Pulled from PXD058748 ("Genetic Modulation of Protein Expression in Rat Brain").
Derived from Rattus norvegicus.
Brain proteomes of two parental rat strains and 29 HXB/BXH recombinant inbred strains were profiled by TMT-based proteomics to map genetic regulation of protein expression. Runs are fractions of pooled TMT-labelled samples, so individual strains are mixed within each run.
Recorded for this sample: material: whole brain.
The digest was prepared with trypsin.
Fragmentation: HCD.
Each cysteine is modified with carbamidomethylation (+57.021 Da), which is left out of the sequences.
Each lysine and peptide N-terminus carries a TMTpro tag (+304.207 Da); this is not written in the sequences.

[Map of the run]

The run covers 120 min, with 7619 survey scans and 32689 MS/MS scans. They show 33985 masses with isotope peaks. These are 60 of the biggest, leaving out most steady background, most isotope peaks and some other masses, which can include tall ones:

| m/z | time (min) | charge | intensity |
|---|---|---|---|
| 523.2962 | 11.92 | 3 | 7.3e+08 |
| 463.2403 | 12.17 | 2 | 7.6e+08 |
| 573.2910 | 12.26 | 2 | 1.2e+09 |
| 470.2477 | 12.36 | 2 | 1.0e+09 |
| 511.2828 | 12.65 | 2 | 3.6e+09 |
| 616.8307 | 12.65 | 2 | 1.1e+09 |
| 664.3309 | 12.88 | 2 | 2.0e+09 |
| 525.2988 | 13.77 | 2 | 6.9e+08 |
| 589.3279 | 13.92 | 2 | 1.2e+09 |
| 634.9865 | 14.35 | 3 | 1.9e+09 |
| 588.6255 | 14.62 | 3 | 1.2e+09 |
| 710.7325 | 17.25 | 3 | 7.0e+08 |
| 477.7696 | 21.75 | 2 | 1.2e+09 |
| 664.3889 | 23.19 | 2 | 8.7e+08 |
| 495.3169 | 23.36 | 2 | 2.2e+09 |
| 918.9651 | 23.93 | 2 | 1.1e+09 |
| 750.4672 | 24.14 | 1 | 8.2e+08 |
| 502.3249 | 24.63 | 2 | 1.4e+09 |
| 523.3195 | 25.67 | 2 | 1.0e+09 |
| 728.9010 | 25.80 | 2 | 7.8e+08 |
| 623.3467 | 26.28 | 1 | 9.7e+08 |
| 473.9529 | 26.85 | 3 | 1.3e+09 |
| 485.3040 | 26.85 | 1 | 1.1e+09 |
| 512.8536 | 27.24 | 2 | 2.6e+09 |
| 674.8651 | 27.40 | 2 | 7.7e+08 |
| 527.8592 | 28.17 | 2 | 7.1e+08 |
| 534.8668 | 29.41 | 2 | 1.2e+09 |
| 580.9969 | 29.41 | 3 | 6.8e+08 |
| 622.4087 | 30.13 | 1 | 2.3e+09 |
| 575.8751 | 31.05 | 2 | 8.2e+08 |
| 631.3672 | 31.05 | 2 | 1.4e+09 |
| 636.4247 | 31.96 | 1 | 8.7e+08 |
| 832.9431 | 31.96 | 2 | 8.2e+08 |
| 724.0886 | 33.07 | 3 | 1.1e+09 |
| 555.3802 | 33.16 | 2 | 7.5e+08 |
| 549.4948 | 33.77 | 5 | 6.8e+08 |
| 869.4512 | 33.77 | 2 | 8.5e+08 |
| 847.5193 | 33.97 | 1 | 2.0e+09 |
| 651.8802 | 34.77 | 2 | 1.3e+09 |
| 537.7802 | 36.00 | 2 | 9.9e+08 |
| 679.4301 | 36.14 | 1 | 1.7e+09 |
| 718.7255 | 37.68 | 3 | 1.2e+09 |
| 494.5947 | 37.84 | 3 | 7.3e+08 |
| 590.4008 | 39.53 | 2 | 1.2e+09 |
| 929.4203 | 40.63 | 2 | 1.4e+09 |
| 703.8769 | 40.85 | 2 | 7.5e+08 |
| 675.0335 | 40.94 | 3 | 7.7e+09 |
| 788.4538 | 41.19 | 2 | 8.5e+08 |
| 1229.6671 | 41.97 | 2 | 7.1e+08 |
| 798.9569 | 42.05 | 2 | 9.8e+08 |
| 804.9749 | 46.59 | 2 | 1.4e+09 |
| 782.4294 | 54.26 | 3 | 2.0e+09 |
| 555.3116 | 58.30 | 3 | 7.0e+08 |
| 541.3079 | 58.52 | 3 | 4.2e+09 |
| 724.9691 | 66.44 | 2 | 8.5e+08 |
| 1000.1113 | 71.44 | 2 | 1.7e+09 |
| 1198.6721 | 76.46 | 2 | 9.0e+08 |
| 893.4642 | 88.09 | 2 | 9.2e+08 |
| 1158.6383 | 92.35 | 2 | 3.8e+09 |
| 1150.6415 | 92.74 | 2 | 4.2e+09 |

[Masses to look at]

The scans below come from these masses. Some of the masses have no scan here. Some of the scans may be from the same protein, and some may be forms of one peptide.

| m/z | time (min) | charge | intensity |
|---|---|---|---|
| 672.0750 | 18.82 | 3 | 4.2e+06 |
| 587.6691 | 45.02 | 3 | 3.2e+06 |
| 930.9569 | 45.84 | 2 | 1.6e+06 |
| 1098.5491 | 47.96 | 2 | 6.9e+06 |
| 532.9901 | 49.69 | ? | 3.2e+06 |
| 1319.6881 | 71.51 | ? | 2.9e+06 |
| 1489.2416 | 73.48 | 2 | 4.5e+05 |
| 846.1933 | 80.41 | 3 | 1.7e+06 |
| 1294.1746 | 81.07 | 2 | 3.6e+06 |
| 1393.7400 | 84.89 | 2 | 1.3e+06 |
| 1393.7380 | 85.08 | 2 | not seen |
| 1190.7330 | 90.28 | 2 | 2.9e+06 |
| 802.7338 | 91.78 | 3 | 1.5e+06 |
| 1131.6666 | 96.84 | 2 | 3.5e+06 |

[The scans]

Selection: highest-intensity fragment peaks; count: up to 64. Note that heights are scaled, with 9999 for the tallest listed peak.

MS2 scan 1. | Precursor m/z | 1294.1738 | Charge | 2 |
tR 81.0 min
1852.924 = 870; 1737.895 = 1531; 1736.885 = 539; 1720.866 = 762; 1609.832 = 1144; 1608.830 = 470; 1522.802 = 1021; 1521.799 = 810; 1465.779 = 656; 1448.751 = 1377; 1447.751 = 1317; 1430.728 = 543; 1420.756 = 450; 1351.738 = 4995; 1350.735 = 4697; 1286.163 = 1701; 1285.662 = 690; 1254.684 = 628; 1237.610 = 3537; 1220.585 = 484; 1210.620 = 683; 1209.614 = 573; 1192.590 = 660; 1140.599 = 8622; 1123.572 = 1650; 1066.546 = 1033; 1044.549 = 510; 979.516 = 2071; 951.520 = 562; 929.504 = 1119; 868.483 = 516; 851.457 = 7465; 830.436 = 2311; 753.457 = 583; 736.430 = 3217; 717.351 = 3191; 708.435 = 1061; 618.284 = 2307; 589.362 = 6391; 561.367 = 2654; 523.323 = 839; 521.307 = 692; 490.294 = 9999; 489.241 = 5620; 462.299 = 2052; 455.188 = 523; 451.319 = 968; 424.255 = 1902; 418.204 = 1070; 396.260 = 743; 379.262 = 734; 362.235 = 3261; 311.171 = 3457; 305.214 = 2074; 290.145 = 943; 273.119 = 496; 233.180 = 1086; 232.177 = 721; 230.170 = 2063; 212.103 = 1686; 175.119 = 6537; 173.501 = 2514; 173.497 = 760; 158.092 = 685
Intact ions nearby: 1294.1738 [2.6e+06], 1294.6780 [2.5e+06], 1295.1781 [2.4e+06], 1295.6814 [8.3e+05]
Sequence: GQVFDQSGNPLPNVIVEAQDR
Match probability: 0.99
Peak assignments:
158.09 → y1-NH3
175.12 → y1
212.10 → int(NP)
273.12 → y2-NH3
290.15 → y2
305.21 → whole tag
311.17 → int(PNV)
362.24 → b1
418.20 → y3
424.26 → int(LPNV)
462.30 → a2
489.24 → y4
490.29 → b2
521.31 → int(PLPNV)
523.32 → int(PNVIV)
561.37 → a3
589.36 → b3
618.28 → y5
708.44 → a4
717.35 → y6
736.43 → b4
830.44 → y7
851.46 → b5
929.50 → y8
951.52 → a6
979.52 → b6
1066.55 → b7
1123.57 → b8
1140.60 → y10
1209.61 → a9
1210.62 → a9 iso1
1220.59 → b9-NH3
1237.61 → b9
1285.66 → p-NH3^2+
1286.16 → p-NH3^2+ iso1
1350.74 → y12
1351.74 → y12 iso1
1430.73 → b11-NH3
1447.75 → b11
1448.75 → b11 iso1
1521.80 → y14
1522.80 → y14 iso1
1608.83 → y15
1736.89 → y16

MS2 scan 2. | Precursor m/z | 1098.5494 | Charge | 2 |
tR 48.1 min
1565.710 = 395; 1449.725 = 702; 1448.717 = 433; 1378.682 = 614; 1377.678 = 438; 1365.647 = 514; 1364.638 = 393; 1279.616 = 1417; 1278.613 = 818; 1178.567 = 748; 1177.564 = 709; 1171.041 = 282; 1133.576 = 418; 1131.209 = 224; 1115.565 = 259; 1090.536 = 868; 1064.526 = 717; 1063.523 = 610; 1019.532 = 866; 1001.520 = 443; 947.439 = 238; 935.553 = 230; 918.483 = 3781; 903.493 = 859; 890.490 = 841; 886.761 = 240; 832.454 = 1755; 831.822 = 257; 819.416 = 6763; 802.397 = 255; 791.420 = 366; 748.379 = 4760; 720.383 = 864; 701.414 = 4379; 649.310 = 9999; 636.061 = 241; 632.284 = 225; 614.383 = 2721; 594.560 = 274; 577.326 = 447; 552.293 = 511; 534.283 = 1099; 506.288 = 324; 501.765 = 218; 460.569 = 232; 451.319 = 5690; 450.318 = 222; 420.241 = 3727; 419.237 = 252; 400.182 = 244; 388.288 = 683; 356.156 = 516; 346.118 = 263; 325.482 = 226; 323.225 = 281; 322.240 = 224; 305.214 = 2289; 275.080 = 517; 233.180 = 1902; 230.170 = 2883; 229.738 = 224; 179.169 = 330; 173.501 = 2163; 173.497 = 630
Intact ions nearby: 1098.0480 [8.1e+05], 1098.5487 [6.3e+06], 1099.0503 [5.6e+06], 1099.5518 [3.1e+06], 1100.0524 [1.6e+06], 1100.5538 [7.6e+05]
Sequence: DNDVAVTNCAMSYK
Match probability: 0.99
Peak assignments:
275.08 → int(NC)
305.21 → whole tag
346.12 → int(NCA)
400.18 → int(NDVA)
420.24 → b1
451.32 → y1
506.29 → a2
534.28 → b2
614.38 → y2
632.28 → b3-NH3
649.31 → b3
701.41 → y3
720.38 → a4
748.38 → b4
791.42 → a5
819.42 → b5
832.45 → y4
890.49 → a6
903.49 → y5
918.48 → b6
1001.52 → b7-H2O
1019.53 → b7
1063.52 → y6
1064.53 → y6 iso1
1115.57 → b8-H2O
1133.58 → b8
1177.56 → y7
1178.57 → y7 iso1
1278.61 → y8
1364.64 → b10
1365.65 → b10 iso1
1377.68 → y9
1378.68 → y9 iso1
1448.72 → y10
1449.73 → y10 iso1

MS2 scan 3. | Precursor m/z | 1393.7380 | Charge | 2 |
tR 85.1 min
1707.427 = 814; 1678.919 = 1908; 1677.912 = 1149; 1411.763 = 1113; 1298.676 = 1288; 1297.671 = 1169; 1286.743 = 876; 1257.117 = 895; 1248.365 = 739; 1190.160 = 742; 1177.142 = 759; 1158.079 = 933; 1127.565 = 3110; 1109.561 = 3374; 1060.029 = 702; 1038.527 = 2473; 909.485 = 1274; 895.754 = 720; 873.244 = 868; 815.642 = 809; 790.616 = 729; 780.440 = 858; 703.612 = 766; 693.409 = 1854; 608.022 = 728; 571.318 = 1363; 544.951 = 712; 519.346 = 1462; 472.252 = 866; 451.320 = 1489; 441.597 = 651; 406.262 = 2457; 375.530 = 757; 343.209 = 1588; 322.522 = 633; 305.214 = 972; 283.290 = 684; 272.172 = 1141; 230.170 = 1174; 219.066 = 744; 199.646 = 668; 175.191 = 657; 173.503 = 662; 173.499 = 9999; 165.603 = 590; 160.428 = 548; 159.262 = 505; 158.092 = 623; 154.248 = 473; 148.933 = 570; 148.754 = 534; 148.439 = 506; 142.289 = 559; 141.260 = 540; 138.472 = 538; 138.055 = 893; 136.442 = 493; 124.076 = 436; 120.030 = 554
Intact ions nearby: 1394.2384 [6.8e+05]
Sequence: TLSSSEEAPGLLGLPSTAAEVEAPR
Match probability: 0.99
Peak assignments:
158.09 → y1-NH3
272.17 → y2
305.21 → whole tag
343.21 → y3
406.26 → b1
472.25 → y4
519.35 → b2
571.32 → y5
693.41 → b4
780.44 → b5
909.49 → b6
1038.53 → b7
1109.56 → b8
1127.57 → y11
1297.67 → y13
1298.68 → y13 iso1
1677.91 → y17
1678.92 → y17 iso1

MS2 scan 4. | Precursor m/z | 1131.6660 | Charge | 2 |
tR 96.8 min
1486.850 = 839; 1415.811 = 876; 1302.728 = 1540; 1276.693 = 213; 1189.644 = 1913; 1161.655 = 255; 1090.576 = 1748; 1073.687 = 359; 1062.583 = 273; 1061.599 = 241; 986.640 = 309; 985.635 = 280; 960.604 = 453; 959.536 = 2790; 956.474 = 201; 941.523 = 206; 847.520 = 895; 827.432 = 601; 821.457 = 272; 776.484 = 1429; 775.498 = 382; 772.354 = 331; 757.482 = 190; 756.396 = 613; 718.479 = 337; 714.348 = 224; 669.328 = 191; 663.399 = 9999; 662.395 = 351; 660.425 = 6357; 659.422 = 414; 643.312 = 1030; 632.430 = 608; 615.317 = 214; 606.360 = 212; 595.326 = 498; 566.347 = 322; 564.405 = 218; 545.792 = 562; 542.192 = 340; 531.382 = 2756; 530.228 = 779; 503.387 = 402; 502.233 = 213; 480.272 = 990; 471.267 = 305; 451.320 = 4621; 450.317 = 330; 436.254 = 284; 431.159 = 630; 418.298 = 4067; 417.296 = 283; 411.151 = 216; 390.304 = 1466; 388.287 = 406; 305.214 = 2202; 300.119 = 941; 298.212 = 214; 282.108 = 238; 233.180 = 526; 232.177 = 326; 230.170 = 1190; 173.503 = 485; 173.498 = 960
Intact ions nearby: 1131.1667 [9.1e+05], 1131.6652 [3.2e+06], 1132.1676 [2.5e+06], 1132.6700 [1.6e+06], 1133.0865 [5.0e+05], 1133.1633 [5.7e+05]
Sequence: LLEPSDMVLLAIPDK
Match probability: 0.99
Peak assignments:
282.11 → int(PSD-H2O)
298.21 → int(LLA)
300.12 → int(PSD)
305.21 → whole tag
390.30 → a1
418.30 → b1
431.16 → int(PSDM)
451.32 → y1
503.39 → a2
530.23 → int(PSDMV)
531.38 → b2
566.35 → y2
632.43 → a3
643.31 → int(PSDMVL)
660.43 → b3
663.40 → y3
757.48 → b4
776.48 → y4
847.52 → y5
941.52 → b6-H2O
959.54 → b6
960.60 → y6
1062.58 → a7
1073.69 → y7
1090.58 → b7
1161.66 → a8
1189.64 → b8
1302.73 → b9
1415.81 → b10
1486.85 → b11
Further peaks fit a co-eluting peptide: MGLVDQLVDPLGPGIK (2+), giving y2 564.41, b3 606.36, y4 718.48, y5 775.50, y7 985.64, b7 1061.60

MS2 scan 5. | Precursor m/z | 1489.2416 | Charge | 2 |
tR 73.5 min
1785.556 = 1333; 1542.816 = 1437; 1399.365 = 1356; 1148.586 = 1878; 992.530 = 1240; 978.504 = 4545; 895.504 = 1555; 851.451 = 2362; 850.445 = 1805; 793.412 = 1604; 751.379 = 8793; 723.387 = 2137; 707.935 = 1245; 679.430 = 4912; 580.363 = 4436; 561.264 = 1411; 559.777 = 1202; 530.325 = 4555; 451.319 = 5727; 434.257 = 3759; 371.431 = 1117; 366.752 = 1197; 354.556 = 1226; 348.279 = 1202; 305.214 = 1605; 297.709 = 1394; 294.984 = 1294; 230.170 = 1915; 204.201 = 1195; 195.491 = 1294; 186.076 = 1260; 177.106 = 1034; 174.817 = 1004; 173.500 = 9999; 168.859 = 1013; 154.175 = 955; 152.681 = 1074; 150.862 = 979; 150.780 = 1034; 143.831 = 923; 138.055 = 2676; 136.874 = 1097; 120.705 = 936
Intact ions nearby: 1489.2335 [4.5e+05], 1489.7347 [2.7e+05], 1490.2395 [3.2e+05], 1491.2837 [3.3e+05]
Sequence: ESTEVQSLSLEEGEMETDVEK
Match probability: 0.90
Peak assignments:
305.21 → whole tag
434.26 → b1
451.32 → y1
580.36 → y2
679.43 → y3
723.39 → a4
751.38 → b4
850.45 → b5
895.50 → y5
978.50 → b6

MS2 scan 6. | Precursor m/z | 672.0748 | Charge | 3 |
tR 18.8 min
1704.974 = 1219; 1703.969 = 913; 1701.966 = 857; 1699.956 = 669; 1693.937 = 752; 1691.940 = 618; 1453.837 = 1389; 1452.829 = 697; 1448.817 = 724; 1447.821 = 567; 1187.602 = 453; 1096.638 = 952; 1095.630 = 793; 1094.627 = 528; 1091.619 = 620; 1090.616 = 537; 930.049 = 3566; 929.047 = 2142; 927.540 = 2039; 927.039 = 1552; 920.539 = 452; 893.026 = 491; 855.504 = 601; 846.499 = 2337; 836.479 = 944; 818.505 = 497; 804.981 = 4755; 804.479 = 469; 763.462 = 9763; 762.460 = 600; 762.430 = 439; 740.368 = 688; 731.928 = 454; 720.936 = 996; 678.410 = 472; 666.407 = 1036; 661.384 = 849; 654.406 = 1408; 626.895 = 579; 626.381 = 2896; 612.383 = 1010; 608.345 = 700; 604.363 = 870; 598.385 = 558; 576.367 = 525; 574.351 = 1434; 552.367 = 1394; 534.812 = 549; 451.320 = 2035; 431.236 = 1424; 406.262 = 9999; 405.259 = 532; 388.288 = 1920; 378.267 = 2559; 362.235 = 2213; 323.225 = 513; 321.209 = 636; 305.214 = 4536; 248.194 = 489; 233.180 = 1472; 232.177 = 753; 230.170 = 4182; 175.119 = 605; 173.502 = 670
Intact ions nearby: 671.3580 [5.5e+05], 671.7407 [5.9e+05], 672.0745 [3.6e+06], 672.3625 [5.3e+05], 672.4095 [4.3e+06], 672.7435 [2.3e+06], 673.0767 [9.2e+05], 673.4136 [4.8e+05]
Sequence: TPASTGKPNTK
Match probability: 0.99
Peak assignments:
305.21 → whole tag
378.27 → a1
406.26 → b1
451.32 → y1
552.37 → y2
574.35 → b3
598.39 → y5^2+
626.38 → b7^2+
626.90 → y6^2+
661.38 → b4
666.41 → y3
678.41 → int(STGK)
720.94 → y8^2+
731.93 → b9^2+
762.43 → b5
763.46 → y4
804.98 → y10^2+
846.50 → int(PASTGK)

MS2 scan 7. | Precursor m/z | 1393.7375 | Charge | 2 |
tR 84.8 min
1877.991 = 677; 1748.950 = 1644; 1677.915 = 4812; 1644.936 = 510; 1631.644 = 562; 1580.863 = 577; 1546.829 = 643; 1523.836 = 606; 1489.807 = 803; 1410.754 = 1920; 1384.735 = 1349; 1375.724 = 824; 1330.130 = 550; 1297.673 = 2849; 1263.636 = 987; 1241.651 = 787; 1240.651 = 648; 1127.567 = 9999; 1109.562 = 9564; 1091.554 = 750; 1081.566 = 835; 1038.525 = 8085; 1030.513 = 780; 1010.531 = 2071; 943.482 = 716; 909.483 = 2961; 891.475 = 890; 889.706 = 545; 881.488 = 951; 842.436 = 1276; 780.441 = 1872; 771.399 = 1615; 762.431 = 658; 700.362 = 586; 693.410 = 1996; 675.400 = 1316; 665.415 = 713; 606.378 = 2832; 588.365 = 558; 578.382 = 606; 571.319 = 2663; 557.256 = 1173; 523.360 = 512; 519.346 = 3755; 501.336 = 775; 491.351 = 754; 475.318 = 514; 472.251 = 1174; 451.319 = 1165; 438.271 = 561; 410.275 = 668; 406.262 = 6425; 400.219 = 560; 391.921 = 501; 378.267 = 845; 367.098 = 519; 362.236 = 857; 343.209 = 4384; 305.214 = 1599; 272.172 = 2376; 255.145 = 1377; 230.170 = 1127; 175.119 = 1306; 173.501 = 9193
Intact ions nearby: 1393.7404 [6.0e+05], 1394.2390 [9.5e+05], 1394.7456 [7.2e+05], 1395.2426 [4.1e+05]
The same precursor as scan 3 and at about the same time. Shared peaks include that scan's b8, y2, y3, y4, y5, y11, y13 and y17.
Sequence: TLSSSEEAPGLLGLPSTAAEVEAPR
Match probability: 0.99
Peak assignments:
175.12 → y1
255.15 → y2-NH3
272.17 → y2
305.21 → whole tag
343.21 → y3
378.27 → a1
406.26 → b1
438.27 → int(PGLLG)
472.25 → y4
491.35 → a2
501.34 → b2-H2O
519.35 → b2
557.26 → int(PSTAAE)
571.32 → y5
578.38 → a3
588.37 → b3-H2O
606.38 → b3
665.42 → a4
675.40 → b4-H2O
693.41 → b4
700.36 → y6
762.43 → y15^2+
771.40 → y7
780.44 → b5
842.44 → y8
881.49 → a6
891.48 → b6-H2O
909.48 → b6
943.48 → y9
1010.53 → a7
1030.51 → y10
1038.53 → b7
1081.57 → a8
1091.55 → b8-H2O
1109.56 → b8
1127.57 → y11
1240.65 → y12
1241.65 → y12 iso1
1263.64 → b10
1297.67 → y13
1384.74 → p-H2O^2+
1410.75 → y14
1489.81 → b12
1523.84 → y15
1546.83 → b13
1580.86 → y16
1677.92 → y17
1748.95 → y18
1877.99 → y19

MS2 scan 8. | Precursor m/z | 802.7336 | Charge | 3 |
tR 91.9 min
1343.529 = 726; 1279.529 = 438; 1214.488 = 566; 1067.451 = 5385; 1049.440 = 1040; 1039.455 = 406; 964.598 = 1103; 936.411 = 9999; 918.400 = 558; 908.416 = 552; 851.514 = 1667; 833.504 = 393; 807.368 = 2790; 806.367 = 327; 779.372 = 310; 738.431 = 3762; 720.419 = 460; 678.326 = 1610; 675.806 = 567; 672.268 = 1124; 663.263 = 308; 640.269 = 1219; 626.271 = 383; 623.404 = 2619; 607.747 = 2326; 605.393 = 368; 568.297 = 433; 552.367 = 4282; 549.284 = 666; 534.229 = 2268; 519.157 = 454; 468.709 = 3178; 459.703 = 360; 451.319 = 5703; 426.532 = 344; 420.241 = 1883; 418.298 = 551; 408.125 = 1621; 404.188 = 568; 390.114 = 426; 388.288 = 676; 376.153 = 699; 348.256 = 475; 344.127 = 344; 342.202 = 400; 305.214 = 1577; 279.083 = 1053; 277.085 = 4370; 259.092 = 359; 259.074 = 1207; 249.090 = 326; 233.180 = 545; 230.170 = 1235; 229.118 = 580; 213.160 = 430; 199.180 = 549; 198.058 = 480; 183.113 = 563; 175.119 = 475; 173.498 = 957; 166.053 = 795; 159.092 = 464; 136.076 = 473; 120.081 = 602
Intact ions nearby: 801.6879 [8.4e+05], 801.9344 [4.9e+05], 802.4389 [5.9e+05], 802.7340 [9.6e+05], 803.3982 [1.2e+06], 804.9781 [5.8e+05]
Sequence: DEEEEMM[Oxidation]EVLLDATK
Match probability: 0.99
Peak assignments:
213.16 → int(VL)
229.12 → int(EV)
249.09 → int(M[Oxidation]E-CO)
259.07 → int(M[Oxidation]E-H2O)
259.09 → int(EE)
277.09 → int(M[Oxidation]E)
279.08 → int(MM[Oxidation])
305.21 → whole tag
342.20 → int(EVL)
376.15 → int(M[Oxidation]EV)
390.11 → int(EMM[Oxidation]-H2O)
408.13 → int(EMM[Oxidation])
420.24 → b1
451.32 → y1
549.28 → b2
552.37 → y2
605.39 → y3-H2O
623.40 → y3
678.33 → b3
720.42 → y4-H2O
738.43 → y4
779.37 → a4
807.37 → b4
833.50 → y5-H2O
851.51 → y5
908.42 → a5
918.40 → b5-H2O
936.41 → b5
964.60 → y6
1039.46 → a6
1049.44 → b6-H2O
1067.45 → b6
1214.49 → b7
1279.53 → b8-CH4SO
1343.53 → b8

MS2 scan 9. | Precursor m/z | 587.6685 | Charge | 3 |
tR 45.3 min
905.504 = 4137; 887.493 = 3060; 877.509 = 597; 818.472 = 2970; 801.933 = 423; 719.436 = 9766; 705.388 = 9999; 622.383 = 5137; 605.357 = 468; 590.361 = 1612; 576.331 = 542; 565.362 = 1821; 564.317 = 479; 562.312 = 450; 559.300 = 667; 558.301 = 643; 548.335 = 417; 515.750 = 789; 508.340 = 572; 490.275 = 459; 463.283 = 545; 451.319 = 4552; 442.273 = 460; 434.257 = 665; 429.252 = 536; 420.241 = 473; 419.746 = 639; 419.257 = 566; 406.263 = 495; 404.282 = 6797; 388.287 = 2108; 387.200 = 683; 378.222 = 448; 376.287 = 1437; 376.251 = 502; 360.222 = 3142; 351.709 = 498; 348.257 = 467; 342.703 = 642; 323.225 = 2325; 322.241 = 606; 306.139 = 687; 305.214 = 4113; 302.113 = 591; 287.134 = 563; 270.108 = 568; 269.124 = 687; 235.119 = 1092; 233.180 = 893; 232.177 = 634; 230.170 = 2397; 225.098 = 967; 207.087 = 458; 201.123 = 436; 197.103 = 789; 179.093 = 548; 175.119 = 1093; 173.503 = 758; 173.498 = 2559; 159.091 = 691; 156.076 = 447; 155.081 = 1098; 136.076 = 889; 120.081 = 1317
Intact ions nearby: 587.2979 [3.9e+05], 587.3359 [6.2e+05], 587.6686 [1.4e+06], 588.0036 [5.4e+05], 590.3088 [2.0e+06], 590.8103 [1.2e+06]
Sequence: VWDISHPGNK
Match probability: 0.99
Peak assignments:
155.08 → int(PG)
159.09 → W immonium
197.10 → int(SH-CO)
201.12 → int(IS)
207.09 → int(SH-H2O)
225.10 → int(SH)
235.12 → int(HP)
269.12 → int(PGN)
302.11 → int(WD)
305.21 → whole tag
351.71 → y4-NH3^2+
360.22 → y4^2+
376.29 → a1
404.28 → b1
420.24 → y5-NH3^2+
451.32 → y1
548.34 → y2-NH3
565.36 → y2
590.36 → b2
605.36 → y3-NH3
622.38 → y3
705.39 → b3
719.44 → y4
818.47 → b4
877.51 → a5
887.49 → b5-H2O
905.50 → b5

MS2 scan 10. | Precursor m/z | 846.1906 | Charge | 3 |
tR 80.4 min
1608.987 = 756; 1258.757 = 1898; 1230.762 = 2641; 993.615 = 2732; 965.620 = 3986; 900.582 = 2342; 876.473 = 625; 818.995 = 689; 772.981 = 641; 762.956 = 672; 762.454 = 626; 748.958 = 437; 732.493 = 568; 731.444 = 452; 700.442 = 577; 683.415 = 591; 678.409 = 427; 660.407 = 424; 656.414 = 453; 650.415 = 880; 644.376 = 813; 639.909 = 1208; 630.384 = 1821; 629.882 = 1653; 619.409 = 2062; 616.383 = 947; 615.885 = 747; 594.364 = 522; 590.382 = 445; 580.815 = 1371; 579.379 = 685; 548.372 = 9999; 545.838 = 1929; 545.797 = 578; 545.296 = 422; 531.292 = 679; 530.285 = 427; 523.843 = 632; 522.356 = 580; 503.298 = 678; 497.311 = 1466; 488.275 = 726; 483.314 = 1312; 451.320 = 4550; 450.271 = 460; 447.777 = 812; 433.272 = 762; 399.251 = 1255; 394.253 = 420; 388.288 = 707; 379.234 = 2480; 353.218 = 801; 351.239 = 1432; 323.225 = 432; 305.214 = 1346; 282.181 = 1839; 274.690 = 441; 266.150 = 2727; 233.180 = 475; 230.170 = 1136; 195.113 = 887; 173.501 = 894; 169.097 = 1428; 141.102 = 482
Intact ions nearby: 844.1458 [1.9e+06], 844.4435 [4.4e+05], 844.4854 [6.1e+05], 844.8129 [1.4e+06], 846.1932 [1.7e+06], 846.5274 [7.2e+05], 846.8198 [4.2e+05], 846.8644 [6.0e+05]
Sequence: RAPAPPVPPAPPALPALAPK
Match probability: 0.99
Peak assignments:
141.10 → int(AP-CO)
169.10 → int(AP)
195.11 → int(PP)
266.15 → int(PAP)
274.69 → y2^2+
282.18 → int(PAL)
305.21 → whole tag
353.22 → int(ALPA)
379.23 → int(PPAL)
399.25 → b5^2+
447.78 → b6^2+
450.27 → int(PALPA)
451.32 → y1
497.31 → b7^2+
531.29 → int(PPAPPA)
545.84 → b8^2+
548.37 → y2
594.36 → b9^2+
619.41 → y3
629.88 → b10^2+
630.38 → b10^2+ iso1
639.91 → y10^2+
678.41 → b11^2+
683.42 → b4-NH3
700.44 → b4
732.49 → y4
762.45 → b13^2+
762.96 → b13^2+ iso1
819.00 → b14^2+
900.58 → y6
965.62 → a7
993.62 → b7
1230.76 → a10
1258.76 → b10

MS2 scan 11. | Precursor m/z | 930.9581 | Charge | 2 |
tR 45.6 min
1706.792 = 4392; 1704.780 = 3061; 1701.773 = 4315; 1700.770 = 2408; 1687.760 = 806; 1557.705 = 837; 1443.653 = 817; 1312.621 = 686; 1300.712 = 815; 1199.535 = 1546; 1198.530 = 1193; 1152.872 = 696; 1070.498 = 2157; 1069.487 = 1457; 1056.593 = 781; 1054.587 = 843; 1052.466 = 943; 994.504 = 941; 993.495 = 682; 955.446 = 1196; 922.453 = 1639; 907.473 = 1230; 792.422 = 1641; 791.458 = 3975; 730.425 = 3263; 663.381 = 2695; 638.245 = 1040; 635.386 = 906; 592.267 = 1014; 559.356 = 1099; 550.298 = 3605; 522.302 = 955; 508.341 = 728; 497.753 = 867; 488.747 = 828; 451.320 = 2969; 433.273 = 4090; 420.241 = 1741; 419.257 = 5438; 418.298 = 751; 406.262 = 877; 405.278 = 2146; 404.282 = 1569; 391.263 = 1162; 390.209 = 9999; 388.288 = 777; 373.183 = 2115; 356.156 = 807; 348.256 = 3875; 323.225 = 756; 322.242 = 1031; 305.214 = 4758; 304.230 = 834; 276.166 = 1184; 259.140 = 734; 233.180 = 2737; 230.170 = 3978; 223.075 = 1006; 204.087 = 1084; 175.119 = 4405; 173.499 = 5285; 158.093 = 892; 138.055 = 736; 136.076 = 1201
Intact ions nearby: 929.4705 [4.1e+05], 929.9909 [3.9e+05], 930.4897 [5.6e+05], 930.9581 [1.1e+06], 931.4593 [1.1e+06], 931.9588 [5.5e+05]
Sequence: NMIENSYLSDNTR
Match probability: 0.99
Peak assignments:
136.08 → Y immonium
158.09 → y1-NH3
175.12 → y1
259.14 → y2-NH3
276.17 → y2
305.21 → whole tag
373.18 → y3-NH3
390.21 → y3
391.26 → a1
419.26 → b1
522.30 → a2
550.30 → b2
592.27 → y5
635.39 → a3
663.38 → b3
792.42 → b4
955.45 → y8
993.50 → b6
1052.47 → y9-NH3
1069.49 → y9
1198.53 → y10
1199.54 → y10 iso1

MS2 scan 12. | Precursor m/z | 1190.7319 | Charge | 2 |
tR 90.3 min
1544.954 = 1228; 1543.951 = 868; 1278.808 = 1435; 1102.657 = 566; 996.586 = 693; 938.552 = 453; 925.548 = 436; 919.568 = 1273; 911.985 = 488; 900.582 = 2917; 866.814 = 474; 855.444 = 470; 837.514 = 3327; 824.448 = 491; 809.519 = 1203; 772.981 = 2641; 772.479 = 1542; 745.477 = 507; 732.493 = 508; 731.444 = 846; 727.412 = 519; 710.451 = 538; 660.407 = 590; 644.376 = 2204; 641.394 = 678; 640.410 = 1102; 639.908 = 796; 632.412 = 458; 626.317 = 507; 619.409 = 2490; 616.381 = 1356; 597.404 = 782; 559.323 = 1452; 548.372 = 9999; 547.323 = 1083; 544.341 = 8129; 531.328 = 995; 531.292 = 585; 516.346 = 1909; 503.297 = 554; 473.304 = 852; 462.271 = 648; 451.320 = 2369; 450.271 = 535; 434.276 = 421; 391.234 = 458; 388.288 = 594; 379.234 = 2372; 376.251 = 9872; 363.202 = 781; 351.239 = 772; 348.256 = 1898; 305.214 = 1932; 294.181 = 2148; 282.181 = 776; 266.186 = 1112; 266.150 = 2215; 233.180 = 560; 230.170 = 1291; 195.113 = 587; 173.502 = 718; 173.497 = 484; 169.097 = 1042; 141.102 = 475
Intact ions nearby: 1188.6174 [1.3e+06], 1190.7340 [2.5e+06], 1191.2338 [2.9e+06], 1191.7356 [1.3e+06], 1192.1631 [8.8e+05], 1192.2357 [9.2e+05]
Relative to scan 10, the neutral mass is about 156.10 Da lighter. The peaks in common include scan 10's y1, y2, y3, y4, y6 and y10^2+. Shifted by that mass: scan 10's b4 to 544.34 (b3 here), b7 to 837.51 (b6 here), b10 to 1102.66 (b9 here).
Sequence: APAPPVPPAPPALPALAPK
Match probability: 0.99
Peak assignments:
141.10 → int(PA-CO)
169.10 → int(PA)
195.11 → int(PP)
266.15 → int(PAP)
282.18 → int(PAL)
294.18 → int(PPV)
305.21 → whole tag
348.26 → a1
363.20 → int(PAPP)
376.25 → b1
379.23 → int(PPAL)
391.23 → int(PPVP)
450.27 → int(PALPA)
451.32 → y1
462.27 → int(PAPPV)
473.30 → b2
516.35 → a3
531.29 → int(PPAPPA)
544.34 → b3
547.32 → int(PAPPAL)
548.37 → y2
559.32 → int(PAPPVP)
619.41 → y3
639.91 → y10^2+
640.41 → y10^2+ iso1
641.39 → b4
732.49 → y4
772.48 → y13^2+
772.98 → y13^2+ iso1
809.52 → a6
837.51 → b6
900.58 → y6
1102.66 → b9
1278.81 → y10
1543.95 → y13
1544.95 → y13 iso1

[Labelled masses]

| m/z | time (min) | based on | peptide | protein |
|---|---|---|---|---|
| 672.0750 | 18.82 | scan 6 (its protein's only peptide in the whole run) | TPASTGKPNTK | Top2b (rests on one peptide) |
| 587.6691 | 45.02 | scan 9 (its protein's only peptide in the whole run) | VWDISHPGNK | Tle1 (rests on one peptide) |
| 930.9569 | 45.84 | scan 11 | NMIENSYLSDNTR | Arhgap5 |
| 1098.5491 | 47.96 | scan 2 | DNDVAVTNCAMSYK | Tnr |
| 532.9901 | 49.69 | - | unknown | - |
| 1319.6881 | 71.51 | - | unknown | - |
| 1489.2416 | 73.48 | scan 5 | ESTEVQSLSLEEGEMETDVEK | Akap12 |
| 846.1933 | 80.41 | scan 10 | RAPAPPVPPAPPALPALAPK | Ehbp1 |
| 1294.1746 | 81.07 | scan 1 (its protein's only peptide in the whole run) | GQVFDQSGNPLPNVIVEAQDR | Cpm (rests on one peptide) |
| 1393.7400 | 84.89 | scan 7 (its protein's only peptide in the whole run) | TLSSSEEAPGLLGLPSTAAEVEAPR | Pde4a (rests on one peptide) |
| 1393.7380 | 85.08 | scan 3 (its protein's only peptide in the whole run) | TLSSSEEAPGLLGLPSTAAEVEAPR | Pde4a (rests on one peptide) |
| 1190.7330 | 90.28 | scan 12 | APAPPVPPAPPALPALAPK | Ehbp1 |
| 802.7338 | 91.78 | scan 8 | DEEEEMM[Oxidation]EVLLDATK | Tnr |
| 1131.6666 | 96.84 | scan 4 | LLEPSDMVLLAIPDK | Ehbp1 |

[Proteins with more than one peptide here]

- Scans 2 and 8: 2 peptides of Tenascin-R (Tnr, Q05546). These scans cover residues 811-825 and 1280-1293 of its 1356 residues.
- Scans 4, 10 and 12: 3 peptides of EH domain binding protein 1 (Ehbp1, F1LVX2). These scans cover residues 398-417 and 524-538 of its 1227 residues.